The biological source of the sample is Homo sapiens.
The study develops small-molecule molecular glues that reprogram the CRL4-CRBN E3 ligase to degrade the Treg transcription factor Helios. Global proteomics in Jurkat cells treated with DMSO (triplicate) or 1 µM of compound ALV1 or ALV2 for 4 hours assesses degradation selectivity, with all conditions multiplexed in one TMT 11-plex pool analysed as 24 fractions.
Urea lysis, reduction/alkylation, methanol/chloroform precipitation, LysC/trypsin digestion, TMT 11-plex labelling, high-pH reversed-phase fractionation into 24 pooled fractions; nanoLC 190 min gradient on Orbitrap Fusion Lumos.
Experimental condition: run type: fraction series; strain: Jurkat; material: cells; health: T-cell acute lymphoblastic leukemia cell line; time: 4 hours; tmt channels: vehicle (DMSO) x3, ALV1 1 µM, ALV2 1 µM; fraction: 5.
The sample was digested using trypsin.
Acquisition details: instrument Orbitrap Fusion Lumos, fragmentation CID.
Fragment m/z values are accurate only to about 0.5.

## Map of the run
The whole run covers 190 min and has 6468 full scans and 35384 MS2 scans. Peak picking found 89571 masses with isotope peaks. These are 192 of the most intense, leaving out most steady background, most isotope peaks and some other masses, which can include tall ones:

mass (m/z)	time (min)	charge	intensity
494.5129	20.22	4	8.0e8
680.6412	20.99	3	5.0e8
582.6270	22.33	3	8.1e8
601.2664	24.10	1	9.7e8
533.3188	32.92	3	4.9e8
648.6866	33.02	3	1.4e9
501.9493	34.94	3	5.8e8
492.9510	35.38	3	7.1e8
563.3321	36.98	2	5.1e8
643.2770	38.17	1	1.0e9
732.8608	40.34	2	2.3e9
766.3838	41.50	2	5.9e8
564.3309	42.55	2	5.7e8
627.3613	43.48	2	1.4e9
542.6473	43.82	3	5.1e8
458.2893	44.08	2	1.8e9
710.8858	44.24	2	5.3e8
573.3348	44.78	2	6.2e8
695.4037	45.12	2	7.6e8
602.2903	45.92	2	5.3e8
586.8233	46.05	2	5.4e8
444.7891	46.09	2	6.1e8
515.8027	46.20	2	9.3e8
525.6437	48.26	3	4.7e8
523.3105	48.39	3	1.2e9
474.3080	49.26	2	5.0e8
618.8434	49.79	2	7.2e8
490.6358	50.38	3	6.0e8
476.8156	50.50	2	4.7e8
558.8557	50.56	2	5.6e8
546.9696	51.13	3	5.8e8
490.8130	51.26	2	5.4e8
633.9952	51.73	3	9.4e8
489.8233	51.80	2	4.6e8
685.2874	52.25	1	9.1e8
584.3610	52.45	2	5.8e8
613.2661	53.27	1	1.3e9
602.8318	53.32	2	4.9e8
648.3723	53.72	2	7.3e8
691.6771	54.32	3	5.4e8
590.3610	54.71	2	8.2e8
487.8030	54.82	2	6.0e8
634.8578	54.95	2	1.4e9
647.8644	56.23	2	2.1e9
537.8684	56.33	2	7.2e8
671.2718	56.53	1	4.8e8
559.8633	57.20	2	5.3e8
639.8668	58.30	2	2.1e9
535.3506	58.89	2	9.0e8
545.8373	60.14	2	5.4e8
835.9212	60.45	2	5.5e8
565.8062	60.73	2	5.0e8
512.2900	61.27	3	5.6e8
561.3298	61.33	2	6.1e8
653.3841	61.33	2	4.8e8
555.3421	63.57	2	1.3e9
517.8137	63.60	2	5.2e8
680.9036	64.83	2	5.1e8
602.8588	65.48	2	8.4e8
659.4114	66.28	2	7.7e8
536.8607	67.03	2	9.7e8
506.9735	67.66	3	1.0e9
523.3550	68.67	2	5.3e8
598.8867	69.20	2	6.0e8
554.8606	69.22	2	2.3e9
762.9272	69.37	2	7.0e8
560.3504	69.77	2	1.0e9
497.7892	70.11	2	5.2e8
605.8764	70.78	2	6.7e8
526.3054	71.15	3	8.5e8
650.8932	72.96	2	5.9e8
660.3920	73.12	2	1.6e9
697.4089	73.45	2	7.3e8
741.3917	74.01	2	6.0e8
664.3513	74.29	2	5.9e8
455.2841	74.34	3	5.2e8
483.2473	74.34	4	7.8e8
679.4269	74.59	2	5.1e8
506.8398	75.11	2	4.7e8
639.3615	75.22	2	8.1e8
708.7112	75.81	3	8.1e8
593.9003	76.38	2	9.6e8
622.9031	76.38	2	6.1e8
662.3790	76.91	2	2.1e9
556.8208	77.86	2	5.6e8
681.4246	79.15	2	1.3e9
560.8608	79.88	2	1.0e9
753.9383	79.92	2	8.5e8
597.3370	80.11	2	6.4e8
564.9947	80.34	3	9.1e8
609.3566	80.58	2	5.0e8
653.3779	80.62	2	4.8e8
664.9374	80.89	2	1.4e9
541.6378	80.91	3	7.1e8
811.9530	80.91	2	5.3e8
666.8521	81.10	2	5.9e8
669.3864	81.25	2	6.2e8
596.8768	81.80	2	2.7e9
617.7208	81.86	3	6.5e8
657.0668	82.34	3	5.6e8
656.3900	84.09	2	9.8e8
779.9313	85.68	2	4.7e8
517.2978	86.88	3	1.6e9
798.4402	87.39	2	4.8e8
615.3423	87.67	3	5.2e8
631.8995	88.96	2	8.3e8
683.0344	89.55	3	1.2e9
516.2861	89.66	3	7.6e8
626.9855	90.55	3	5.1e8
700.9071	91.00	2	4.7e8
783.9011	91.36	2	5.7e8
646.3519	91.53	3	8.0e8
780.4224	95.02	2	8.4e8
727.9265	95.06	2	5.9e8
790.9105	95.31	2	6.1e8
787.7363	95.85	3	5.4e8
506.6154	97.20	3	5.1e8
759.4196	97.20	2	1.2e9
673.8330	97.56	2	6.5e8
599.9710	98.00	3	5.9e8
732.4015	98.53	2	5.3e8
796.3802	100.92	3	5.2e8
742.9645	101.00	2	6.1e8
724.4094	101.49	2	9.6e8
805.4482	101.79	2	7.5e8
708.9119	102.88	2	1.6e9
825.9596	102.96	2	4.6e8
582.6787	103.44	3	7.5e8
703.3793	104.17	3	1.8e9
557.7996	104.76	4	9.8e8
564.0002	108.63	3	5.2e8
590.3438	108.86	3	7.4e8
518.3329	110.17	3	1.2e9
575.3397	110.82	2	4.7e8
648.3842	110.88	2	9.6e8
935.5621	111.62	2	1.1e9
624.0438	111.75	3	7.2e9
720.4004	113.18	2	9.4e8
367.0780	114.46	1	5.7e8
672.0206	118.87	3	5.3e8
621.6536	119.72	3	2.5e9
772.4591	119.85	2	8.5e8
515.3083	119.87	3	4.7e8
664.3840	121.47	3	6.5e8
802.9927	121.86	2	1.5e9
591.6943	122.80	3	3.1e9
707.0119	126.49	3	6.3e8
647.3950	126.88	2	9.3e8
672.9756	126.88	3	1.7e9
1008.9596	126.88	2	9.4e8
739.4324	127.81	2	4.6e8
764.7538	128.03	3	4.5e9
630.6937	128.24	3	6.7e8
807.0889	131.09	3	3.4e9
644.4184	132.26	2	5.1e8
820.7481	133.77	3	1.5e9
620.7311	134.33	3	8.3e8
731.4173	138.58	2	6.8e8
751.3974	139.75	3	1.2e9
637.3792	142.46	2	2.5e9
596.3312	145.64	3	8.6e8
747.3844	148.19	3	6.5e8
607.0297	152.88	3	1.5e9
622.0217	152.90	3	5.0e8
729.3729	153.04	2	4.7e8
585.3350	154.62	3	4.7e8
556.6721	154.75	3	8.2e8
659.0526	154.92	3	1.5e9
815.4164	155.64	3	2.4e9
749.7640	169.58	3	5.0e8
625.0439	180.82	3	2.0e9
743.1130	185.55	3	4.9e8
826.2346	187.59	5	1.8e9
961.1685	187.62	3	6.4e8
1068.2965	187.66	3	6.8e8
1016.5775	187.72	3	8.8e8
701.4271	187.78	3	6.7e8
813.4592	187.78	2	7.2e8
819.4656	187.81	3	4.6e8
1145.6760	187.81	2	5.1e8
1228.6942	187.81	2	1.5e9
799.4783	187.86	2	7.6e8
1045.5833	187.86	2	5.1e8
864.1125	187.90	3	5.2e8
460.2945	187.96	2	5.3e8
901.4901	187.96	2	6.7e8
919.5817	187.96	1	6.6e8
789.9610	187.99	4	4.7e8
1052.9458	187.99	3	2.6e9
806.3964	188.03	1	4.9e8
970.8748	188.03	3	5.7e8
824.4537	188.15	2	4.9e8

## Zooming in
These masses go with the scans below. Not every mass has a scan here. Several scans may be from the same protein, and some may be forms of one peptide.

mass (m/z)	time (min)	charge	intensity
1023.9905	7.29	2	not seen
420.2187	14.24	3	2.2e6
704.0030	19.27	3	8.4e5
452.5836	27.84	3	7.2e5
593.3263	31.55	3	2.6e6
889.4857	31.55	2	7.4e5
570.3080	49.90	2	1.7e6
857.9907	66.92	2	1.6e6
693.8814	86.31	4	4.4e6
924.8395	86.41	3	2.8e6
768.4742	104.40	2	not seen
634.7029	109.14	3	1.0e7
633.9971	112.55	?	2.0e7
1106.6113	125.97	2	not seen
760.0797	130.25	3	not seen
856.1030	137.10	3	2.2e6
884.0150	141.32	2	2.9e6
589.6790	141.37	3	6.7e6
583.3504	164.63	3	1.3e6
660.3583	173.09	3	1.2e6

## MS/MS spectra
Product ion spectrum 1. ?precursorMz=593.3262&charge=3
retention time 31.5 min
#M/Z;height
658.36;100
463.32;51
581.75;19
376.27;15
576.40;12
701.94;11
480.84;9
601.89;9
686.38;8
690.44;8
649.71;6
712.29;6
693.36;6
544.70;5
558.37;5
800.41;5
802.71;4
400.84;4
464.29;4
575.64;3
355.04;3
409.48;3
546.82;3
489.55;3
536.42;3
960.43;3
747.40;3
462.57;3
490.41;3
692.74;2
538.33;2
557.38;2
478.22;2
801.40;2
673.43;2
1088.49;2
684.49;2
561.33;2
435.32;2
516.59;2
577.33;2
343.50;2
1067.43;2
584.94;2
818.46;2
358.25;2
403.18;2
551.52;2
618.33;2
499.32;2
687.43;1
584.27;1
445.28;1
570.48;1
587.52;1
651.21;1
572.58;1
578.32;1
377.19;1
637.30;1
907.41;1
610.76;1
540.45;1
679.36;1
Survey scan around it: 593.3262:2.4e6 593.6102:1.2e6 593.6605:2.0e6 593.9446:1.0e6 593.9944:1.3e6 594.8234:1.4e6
Interpretation: (tmt)-QSLQNC(cam)QNLSK(tmt) [very strong, 99%]
From: Girdin (CCDC88A, Q3V6T2)
Fragment ions: 658.36 [b9++], 463.32 [y2+], 376.27 [y1+], 576.40 [y3+], 701.94 [b10++ or y10-H2O++], 480.84 [b6++ or y6-H2O++], 601.89 [b8++ or y8-H2O++], 686.38 [b4+], 690.44 [y4+], 544.70 [b7++], 800.41 [b5+], 464.29 [y2+ isotope], 546.82 [y7++], 960.43 [b6+], 801.40 [b5+ isotope], 673.43 [y4-NH3+], 1088.49 [b7+], 577.33 [y3+ isotope], 687.43 [b4+ isotope], 377.19 [y1+ isotope]

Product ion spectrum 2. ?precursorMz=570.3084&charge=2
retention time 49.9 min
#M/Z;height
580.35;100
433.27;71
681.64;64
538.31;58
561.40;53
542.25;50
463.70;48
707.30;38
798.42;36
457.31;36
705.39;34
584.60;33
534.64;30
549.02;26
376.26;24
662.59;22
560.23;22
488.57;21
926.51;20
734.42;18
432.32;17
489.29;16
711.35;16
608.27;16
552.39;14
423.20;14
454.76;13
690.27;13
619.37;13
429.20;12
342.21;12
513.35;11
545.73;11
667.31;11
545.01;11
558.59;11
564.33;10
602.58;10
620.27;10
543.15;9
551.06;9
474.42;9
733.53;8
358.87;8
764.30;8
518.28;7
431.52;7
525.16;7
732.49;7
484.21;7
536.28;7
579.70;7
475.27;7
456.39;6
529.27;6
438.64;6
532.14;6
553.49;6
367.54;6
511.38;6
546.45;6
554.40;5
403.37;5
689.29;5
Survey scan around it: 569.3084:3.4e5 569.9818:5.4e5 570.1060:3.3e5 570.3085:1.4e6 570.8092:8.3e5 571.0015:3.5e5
Interpretation: NVQSMFGK(tmt) [very strong, 99%]
From: Integrator complex subunit 14 (INTS14, Q96SY0)
Fragment ions: 580.35 [y3+], 433.27 [y2+], 561.40 [p-H2O++], 542.25 [b5-H2O+], 463.70 [y6++], 707.30 [b6+], 798.42 [y5+], 376.26 [y1+], 560.23 [b5+], 926.51 [y6+], 711.35 [y4+], 690.27 [b6-NH3+], 429.20 [b4+], 342.21 [b3+], 513.35 [y7++], 543.15 [b5-H2O+ isotope], 764.30 [b7+], 689.29 [b6-H2O+]

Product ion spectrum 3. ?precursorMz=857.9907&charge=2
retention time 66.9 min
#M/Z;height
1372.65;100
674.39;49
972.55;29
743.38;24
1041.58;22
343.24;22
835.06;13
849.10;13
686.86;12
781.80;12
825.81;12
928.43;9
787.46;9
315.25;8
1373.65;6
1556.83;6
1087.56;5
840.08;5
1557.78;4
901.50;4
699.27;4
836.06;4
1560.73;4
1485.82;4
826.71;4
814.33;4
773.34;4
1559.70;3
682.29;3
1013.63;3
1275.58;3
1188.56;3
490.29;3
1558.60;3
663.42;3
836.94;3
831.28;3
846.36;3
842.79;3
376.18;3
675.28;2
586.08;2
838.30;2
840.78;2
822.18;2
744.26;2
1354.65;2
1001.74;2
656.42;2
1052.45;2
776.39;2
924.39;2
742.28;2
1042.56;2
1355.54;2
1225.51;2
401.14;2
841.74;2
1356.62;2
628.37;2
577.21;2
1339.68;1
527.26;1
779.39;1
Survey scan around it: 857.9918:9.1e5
Interpretation: (tmt)-IPSTDANLPSGGK(tmt) [very strong, 99%]
From: Ras-related protein Rab-22A (RAB22A, Q9UL26)
Fragment ions: 1372.65 [y12+], 674.39 [y5+], 972.55 [y8+], 743.38 [b5+], 1041.58 [b8+], 343.24 [b1+], 849.10 [p-H2O++], 686.86 [y12++], 928.43 [b7+], 787.46 [y6+], 315.25 [a1+], 1373.65 [y12+ isotope], 1087.56 [y9+], 901.50 [y7+], 814.33 [b6+], 1013.63 [a8+], 1275.58 [y11+], 1188.56 [y10+], 490.29 [y3+], 376.18 [y1+], 675.28 [y5+ isotope], 744.26 [b5+ isotope], 1354.65 [y12-H2O+], 1042.56 [b8+ isotope], 1355.54 [y12-H2O+ isotope], 628.37 [b4+], 1339.68 [b12+]

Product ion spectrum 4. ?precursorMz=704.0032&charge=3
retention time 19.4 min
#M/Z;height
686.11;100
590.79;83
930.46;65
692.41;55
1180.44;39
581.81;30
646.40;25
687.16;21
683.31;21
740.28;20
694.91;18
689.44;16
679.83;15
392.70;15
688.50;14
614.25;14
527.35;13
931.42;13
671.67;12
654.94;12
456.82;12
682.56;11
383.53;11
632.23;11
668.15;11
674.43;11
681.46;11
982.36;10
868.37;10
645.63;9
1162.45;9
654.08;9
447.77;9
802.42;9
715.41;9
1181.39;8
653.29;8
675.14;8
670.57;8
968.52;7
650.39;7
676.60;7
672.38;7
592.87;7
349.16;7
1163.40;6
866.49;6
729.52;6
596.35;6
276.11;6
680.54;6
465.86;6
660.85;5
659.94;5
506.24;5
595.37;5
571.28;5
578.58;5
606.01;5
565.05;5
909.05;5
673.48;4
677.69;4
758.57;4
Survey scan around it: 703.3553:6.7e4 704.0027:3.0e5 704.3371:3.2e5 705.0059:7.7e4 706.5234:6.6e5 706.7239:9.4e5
Interpretation: (tmt)-SPISTSQPTNQSM(ox)DDTR [very strong, 99%]
From: CD226 antigen (CD226, Q15762)
Fragment ions: 686.11 [b11++], 590.79 [y10++], 930.46 [b7+], 1180.44 [y10+], 581.81 [y10-H2O++], 740.28 [y6+], 689.44 [y12-H2O++], 614.25 [b4+], 527.35 [b3+], 931.42 [b7+ isotope], 654.94 [y11++], 982.36 [y8+], 868.37 [y7+], 1162.45 [y10-H2O+], 802.42 [b6+], 715.41 [b5+], 1181.39 [y10+ isotope], 653.29 [y5+], 968.52 [b16++], 729.52 [b12++], 596.35 [b4-H2O+], 276.11 [y2+], 506.24 [y4+], 909.05 [b15-H2O++]

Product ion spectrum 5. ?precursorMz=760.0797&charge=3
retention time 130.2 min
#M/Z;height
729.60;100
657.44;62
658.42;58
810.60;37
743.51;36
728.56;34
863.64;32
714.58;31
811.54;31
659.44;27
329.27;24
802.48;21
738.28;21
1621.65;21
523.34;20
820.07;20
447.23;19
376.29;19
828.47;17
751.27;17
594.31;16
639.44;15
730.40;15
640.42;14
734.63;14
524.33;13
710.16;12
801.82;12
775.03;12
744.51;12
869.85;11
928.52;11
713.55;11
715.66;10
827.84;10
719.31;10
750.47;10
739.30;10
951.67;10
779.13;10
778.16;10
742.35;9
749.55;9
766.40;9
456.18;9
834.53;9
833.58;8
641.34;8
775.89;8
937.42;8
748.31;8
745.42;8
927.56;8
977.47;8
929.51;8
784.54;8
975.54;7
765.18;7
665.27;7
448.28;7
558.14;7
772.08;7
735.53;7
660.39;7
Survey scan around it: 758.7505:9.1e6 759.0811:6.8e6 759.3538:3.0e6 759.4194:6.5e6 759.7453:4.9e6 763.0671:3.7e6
Interpretation: unidentified

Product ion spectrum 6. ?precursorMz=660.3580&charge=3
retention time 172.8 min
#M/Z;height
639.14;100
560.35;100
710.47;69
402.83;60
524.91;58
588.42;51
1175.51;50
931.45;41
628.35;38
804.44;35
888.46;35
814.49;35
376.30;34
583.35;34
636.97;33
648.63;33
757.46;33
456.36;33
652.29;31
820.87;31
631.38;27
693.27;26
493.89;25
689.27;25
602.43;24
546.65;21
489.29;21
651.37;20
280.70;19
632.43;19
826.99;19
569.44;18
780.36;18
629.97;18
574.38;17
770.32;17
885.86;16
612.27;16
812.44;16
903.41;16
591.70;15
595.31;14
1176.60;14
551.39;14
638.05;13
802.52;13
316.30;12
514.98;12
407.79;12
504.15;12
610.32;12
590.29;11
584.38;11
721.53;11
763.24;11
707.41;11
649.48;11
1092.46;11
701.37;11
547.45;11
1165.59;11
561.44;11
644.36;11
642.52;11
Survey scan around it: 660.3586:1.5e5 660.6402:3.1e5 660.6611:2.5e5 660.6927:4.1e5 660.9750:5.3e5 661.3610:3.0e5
Interpretation: SESNRFPLPFPFPSK(tmt) [very strong, 99%]
From: Integrator complex subunit 14 (INTS14, Q96SY0)
Fragment ions: 560.35 [y3+], 710.47 [b12++], 402.83 [y5++], 524.91 [y7++], 588.42 [b10++], 1175.51 [b10+], 931.45 [b8+], 804.44 [y5+], 376.30 [y1+], 636.97 [b11++], 280.70 [y3++], 629.97 [y9++], 574.38 [b5+], 1176.60 [b10+ isotope], 802.52 [b14++], 514.98 [b9++], 707.41 [y4+], 701.37 [b12-H2O++], 561.44 [y3+ isotope]

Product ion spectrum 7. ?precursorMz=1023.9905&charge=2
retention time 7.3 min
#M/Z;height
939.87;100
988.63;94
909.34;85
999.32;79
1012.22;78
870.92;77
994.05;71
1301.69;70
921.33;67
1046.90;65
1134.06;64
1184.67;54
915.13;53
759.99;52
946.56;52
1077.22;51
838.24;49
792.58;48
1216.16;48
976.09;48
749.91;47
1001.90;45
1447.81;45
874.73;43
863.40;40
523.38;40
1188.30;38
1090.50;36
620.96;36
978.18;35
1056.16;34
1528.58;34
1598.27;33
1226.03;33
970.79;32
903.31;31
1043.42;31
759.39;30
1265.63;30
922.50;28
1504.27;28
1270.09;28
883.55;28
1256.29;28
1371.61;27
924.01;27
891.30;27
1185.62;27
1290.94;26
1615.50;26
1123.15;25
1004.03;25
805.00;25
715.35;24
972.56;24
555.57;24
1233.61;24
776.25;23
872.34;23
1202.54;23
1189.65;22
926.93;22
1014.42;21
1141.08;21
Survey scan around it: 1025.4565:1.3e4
Interpretation: unknown

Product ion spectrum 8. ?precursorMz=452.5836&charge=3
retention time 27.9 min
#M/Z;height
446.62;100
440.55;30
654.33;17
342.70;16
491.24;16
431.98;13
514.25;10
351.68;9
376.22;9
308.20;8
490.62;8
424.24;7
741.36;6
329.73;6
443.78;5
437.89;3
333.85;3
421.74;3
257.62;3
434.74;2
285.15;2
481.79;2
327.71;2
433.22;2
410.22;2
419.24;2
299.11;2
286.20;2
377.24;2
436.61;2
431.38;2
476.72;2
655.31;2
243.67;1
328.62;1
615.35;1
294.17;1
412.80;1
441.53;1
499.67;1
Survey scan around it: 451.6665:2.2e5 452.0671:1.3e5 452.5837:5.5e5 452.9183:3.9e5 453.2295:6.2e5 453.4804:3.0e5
Interpretation: (tmt)-FHTSYDK(tmt) [very strong, 99%]
From: Phosphatidylinositol 5-phosphate 4-kinase type-2 alpha (PIP4K2A, P48426)
Fragment ions: 446.62 [p-H2O+++], 654.33 [y3+], 342.70 [b4-H2O++], 491.24 [y2+], 514.25 [b2+], 351.68 [b4++], 376.22 [y1+], 308.20 [b3++], 424.24 [b5-H2O++], 741.36 [y4+], 421.74 [y5++], 257.62 [b2++], 327.71 [y3++], 655.31 [y3+ isotope]

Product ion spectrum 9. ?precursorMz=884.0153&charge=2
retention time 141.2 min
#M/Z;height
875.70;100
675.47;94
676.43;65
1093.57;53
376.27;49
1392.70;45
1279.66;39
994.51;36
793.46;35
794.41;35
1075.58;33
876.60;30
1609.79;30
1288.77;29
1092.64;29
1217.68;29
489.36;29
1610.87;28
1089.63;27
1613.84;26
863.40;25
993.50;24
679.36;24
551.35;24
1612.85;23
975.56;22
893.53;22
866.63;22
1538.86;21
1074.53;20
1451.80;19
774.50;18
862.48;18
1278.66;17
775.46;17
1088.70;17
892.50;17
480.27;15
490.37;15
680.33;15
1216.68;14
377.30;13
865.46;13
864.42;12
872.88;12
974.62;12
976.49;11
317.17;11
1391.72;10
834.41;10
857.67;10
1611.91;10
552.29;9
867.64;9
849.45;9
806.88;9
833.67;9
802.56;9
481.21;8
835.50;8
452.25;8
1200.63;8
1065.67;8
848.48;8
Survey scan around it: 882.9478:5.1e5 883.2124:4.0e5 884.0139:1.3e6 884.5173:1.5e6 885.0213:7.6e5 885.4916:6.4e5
Interpretation: (tmt)-SYAQNVTVWIK(tmt) [very strong, 99%]
From: Integrator complex subunit 14 (INTS14, Q96SY0)
Fragment ions: 675.47 [y3+], 376.27 [y1+], 793.46 [b5+], 1075.58 [b8-NH3+], 1092.64 [b8+], 489.36 [y2+], 993.50 [b7+], 679.36 [b4+], 551.35 [b3+], 975.56 [b7-H2O+], 1074.53 [b8-H2O+], 774.50 [y4+], 1278.66 [b9+], 1088.70 [y7+], 892.50 [b6+], 480.27 [b2+], 1216.68 [y8+], 377.30 [y1+ isotope], 974.62 [y6+], 317.17 [b1+], 1391.72 [b10+], 552.29 [b3+ isotope], 452.25 [a2+]

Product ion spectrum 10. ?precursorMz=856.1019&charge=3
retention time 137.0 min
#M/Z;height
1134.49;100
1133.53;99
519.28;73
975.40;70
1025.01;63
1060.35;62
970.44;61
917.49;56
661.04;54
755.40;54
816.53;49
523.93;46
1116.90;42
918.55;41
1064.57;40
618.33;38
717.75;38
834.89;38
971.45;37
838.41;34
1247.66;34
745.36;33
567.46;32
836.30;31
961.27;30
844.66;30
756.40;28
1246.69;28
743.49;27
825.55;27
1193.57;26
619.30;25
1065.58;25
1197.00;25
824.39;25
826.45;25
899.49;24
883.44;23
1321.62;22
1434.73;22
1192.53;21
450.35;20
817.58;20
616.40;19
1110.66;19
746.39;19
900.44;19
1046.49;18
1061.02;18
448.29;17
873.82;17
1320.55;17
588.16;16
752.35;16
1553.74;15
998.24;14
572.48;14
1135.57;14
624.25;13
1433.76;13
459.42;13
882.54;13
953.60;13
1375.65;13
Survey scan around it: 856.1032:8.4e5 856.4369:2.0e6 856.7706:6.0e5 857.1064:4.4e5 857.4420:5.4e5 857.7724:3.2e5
Interpretation: (tmt)-SGLEEATFQQIYSQHVALC(cam)R [very strong, 99%]
From: Origin recognition complex subunit 1 (ORC1, Q13415)
Fragment ions: 1133.53 [y9+], 519.28 [y4+], 1025.01 [b16++], 1060.35 [b17++], 970.44 [y8+], 917.49 [b7+], 661.04 [b10++], 755.40 [y6+], 816.53 [b6+], 1116.90 [b18++], 918.55 [b7+ isotope], 1064.57 [b8+], 618.33 [y5+], 717.75 [b11++], 971.45 [y8+ isotope], 745.36 [b5+], 567.46 [y9++], 756.40 [y6+ isotope], 1246.69 [y10+], 825.55 [y13++], 1065.58 [b8+ isotope], 1197.00 [b19++], 899.49 [b7-H2O+], 883.44 [y7+], 1192.53 [b9+], 817.58 [b6+ isotope], 616.40 [b4+], 746.39 [b5+ isotope], 1046.49 [b8-H2O+], 448.29 [y3+], 1320.55 [b10+], 752.35 [y12++], 624.25 [y10++], 1433.76 [b11+]

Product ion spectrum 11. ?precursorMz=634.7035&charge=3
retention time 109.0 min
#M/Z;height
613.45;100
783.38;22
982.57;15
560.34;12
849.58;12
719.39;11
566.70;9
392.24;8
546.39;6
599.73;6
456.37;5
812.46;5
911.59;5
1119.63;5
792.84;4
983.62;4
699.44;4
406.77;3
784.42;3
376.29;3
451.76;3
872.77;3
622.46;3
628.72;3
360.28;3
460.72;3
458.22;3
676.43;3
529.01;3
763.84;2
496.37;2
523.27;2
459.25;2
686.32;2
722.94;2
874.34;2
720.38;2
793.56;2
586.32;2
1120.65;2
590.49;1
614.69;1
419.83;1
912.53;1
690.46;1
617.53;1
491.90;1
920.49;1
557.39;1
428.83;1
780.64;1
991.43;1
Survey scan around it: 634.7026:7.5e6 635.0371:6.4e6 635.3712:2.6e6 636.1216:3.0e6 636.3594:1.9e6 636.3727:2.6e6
Interpretation: (tmt)-IDQILVAHPYM(ox)K(tmt) [very strong, 99%]
From: NEDD4-binding protein 1 (N4BP1, O75113)
Fragment ions: 783.38 [y4+], 982.57 [b7+], 560.34 [b8++], 392.24 [y4++], 456.37 [b6++], 812.46 [b5+], 911.59 [b6+], 1119.63 [b8+], 983.62 [b7+ isotope], 699.44 [b4+], 784.42 [y4+ isotope], 376.29 [y1+], 460.72 [y5++], 458.22 [b2+], 763.84 [b11++], 496.37 [y6++], 523.27 [y2+], 1120.65 [b8+ isotope], 912.53 [b6+ isotope]

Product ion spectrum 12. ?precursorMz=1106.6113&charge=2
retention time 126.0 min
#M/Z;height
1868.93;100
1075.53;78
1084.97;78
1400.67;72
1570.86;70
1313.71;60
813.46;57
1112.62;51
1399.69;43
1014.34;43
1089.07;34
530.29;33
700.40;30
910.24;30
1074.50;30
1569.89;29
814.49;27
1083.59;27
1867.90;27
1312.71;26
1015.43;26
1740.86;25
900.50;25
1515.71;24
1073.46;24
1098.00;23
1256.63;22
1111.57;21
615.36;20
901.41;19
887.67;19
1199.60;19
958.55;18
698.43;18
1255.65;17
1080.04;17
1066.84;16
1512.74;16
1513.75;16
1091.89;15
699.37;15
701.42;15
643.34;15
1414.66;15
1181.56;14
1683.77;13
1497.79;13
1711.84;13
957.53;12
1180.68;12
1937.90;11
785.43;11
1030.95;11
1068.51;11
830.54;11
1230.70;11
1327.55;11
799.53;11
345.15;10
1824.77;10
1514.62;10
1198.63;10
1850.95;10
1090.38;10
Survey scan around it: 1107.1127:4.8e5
Interpretation: (tmt)-DGAGLGLSGGSPGASTPVLLTR [very strong, 99%]
From: FHF complex subunit HOOK-interacting protein 1B (FHIP1B, Q8N612)
Fragment ions: 813.46 [b7+], 1399.69 [y15+], 1014.34 [b10+ or y10+], 530.29 [b4+], 700.40 [b6+], 1569.89 [y17+], 814.49 [b7+ isotope], 1083.59 [b11-H2O+], 1867.90 [y21+], 1312.71 [y14+], 900.50 [b8+], 1111.57 [y11+], 615.36 [a5+], 698.43 [y6+], 1255.65 [y13+ or b13+], 1512.74 [y16+], 1513.75 [y16+ isotope], 701.42 [b6+ isotope], 643.34 [b5+], 1181.56 [y12-NH3+ or b12-NH3+], 957.53 [b9+ or y9+], 1180.68 [y12-H2O+ or b12-H2O+], 785.43 [a7+ or y17++], 799.53 [y7+], 345.15 [b1+], 1198.63 [y12+ or b12+], 1850.95 [y21-NH3+]

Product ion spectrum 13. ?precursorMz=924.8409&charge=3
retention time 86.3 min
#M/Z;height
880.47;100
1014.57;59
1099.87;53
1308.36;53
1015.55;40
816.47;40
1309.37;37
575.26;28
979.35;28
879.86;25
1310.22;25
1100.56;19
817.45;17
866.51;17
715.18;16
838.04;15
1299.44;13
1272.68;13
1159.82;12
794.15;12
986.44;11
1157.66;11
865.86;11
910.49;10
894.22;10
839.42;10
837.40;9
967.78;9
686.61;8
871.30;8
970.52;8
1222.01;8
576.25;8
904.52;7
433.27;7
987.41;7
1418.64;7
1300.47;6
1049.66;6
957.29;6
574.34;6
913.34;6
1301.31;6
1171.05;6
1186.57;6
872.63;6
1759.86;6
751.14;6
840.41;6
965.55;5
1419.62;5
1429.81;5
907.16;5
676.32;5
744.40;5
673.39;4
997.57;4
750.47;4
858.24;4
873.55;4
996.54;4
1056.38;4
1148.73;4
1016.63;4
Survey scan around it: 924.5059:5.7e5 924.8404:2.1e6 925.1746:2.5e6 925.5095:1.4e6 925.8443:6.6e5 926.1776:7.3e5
Interpretation: (tmt)-TEDTYFISSAGK(tmt)PTPGTQGK(tmt) [very strong, 99%]
From: Girdin (CCDC88A, Q3V6T2)
Fragment ions: 880.47 [b12++], 1014.57 [y8+], 1099.87 [y17++], 1015.55 [y8+ isotope], 816.47 [y6+], 575.26 [b3+], 979.35 [b14++], 817.45 [y6+ isotope], 715.18 [y10++], 794.15 [y12++], 986.44 [b6+], 894.22 [y14++], 839.42 [b5+], 837.40 [y13++], 967.78 [y15++], 686.61 [y9++], 871.30 [b12-H2O++ or b12-NH3++], 576.25 [b3+ isotope], 433.27 [y2+], 987.41 [b6+ isotope], 1171.05 [b18++], 1186.57 [b8+], 840.41 [b5+ isotope], 676.32 [b4+], 997.57 [y8-NH3+], 750.47 [y11++], 996.54 [y8-H2O+]

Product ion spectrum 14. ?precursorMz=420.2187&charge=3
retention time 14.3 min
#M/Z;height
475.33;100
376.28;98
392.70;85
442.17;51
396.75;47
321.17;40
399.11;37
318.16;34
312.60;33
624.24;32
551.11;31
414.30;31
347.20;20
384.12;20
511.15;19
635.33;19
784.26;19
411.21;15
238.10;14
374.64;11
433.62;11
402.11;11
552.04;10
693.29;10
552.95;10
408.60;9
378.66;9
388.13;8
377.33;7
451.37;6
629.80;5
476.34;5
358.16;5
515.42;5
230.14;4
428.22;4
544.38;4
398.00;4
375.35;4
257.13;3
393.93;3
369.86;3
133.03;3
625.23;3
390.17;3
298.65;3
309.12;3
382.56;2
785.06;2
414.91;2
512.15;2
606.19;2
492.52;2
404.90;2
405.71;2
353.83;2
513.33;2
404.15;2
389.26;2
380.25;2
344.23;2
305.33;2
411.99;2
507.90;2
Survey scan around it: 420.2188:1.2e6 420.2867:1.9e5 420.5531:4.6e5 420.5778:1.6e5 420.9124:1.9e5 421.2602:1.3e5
Interpretation: HSDGNLC(cam)VK(tmt) [very strong, 98%]
From: Signal recognition particle 9 kDa protein (SRP9, P49458)
Fragment ions: 475.33 [y2+], 376.28 [y1+], 392.70 [b7++], 442.17 [b8++], 318.16 [y3++], 312.60 [b6++], 624.24 [b6+], 414.30 [p-H2O+++], 384.12 [b7-NH3++ or b7-H2O++], 511.15 [b5+], 635.33 [y3+], 784.26 [b7+], 238.10 [y2++], 374.64 [y4++], 433.62 [b8-NH3++ or b8-H2O++], 377.33 [y1+ isotope], 476.34 [y2+ isotope], 625.23 [b6+ isotope], 512.15 [b5+ isotope], 606.19 [b6-H2O+]

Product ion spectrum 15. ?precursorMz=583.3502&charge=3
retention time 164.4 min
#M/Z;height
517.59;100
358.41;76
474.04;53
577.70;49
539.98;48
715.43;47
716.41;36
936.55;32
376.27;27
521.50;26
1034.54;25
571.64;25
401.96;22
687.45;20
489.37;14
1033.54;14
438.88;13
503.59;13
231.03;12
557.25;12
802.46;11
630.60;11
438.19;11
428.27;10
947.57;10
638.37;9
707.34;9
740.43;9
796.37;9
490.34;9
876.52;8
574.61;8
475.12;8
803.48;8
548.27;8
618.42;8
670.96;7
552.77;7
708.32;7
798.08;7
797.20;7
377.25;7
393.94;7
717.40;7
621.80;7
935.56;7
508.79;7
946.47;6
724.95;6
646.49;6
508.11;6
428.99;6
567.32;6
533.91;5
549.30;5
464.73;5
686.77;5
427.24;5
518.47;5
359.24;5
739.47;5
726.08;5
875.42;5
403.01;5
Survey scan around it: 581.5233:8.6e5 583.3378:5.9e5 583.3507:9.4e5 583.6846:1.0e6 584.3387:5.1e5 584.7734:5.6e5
Interpretation: (tmt)-LGLFSGAASPELK(tmt) [very strong, 99%]
From: Zinc finger and BTB domain-containing protein 39 (ZBTB39, O15060)
Fragment ions: 517.59 [b9++], 358.41 [y4++], 474.04 [b8++], 577.70 [p-H2O+++], 715.43 [y4+], 376.27 [y1+], 401.96 [y5++], 489.37 [y2+], 1033.54 [b9+], 802.46 [y5+], 630.60 [b11++], 438.19 [b7++], 428.27 [y6-H2O++], 377.25 [y1+ isotope], 946.47 [b8+], 686.77 [b12++], 875.42 [b7+]

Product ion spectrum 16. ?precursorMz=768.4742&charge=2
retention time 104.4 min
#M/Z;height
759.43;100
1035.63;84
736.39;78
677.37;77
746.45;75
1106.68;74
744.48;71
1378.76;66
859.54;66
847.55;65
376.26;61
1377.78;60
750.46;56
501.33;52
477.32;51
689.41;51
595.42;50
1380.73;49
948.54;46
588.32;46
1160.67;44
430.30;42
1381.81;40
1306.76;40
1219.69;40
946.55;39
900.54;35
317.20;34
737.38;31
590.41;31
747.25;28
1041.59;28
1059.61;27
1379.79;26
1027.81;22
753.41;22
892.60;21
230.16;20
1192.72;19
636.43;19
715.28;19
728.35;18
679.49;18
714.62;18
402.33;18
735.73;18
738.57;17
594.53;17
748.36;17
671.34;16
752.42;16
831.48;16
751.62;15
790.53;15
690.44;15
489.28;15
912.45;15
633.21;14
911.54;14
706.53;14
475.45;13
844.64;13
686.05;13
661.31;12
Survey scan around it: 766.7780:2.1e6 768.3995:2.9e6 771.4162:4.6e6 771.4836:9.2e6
Interpretation: (tmt)-SLASTGLSLTK(tmt) [very strong, 99%]
From: Phosphatidylinositol-binding clathrin assembly protein (PICALM, Q13492)
Fragment ions: 759.43 [p-H2O++], 1035.63 [y8+], 677.37 [y4+], 746.45 [b6+], 1106.68 [y9+], 859.54 [b7+], 847.55 [y6+], 376.26 [y1+], 501.33 [b3+], 477.32 [y2+], 689.41 [b5+], 948.54 [y7+], 588.32 [b4+], 1160.67 [b10+], 430.30 [b2+], 1219.69 [y10+], 946.55 [b8+], 317.20 [b1+], 590.41 [y3+], 1041.59 [b9-H2O+], 1059.61 [b9+], 728.35 [b6-H2O+], 402.33 [a2+], 671.34 [b5-H2O+], 831.48 [a7+], 790.53 [y5+], 690.44 [b5+ isotope]

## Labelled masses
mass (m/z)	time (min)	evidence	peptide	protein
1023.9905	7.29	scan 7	unassigned	-
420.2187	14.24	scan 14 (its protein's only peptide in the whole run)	HSDGNLC(cam)VK(tmt)	SRP9 (rests on one peptide)
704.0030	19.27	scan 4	(tmt)-SPISTSQPTNQSM(ox)DDTR	CD226
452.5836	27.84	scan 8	(tmt)-FHTSYDK(tmt)	PIP4K2A
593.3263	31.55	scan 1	(tmt)-QSLQNC(cam)QNLSK(tmt)	CCDC88A
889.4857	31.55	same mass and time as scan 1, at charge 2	(tmt)-QSLQNC(cam)QNLSK(tmt)	CCDC88A
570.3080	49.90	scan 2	NVQSMFGK(tmt)	INTS14
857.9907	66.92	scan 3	(tmt)-IPSTDANLPSGGK(tmt)	RAB22A
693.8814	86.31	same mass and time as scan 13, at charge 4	(tmt)-TEDTYFISSAGK(tmt)PTPGTQGK(tmt)	CCDC88A
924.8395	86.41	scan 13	(tmt)-TEDTYFISSAGK(tmt)PTPGTQGK(tmt)	CCDC88A
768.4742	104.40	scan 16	(tmt)-SLASTGLSLTK(tmt)	PICALM
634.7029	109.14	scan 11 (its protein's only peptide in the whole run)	(tmt)-IDQILVAHPYM(ox)K(tmt)	N4BP1 (rests on one peptide)
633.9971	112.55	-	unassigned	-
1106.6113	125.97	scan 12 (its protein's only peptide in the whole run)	(tmt)-DGAGLGLSGGSPGASTPVLLTR	FHIP1B (rests on one peptide)
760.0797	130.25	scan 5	unassigned	-
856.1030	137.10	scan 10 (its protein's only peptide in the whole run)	(tmt)-SGLEEATFQQIYSQHVALC(cam)R	ORC1 (rests on one peptide)
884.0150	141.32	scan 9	(tmt)-SYAQNVTVWIK(tmt)	INTS14
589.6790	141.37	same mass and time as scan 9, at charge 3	(tmt)-SYAQNVTVWIK(tmt)	INTS14
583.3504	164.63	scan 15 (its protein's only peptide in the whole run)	(tmt)-LGLFSGAASPELK(tmt)	ZBTB39 (rests on one peptide)
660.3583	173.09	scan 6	SESNRFPLPFPFPSK(tmt)	INTS14

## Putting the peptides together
- Scans 1 and 13: 2 peptides of Girdin (CCDC88A, Q3V6T2). These scans cover residues 519-529 and 1761-1780 of its 1871 residues.
- Scans 2, 6 and 9: 3 peptides of Integrator complex subunit 14 (INTS14, Q96SY0). These scans cover residues 137-151, 196-203 and 398-408 of its 518 residues.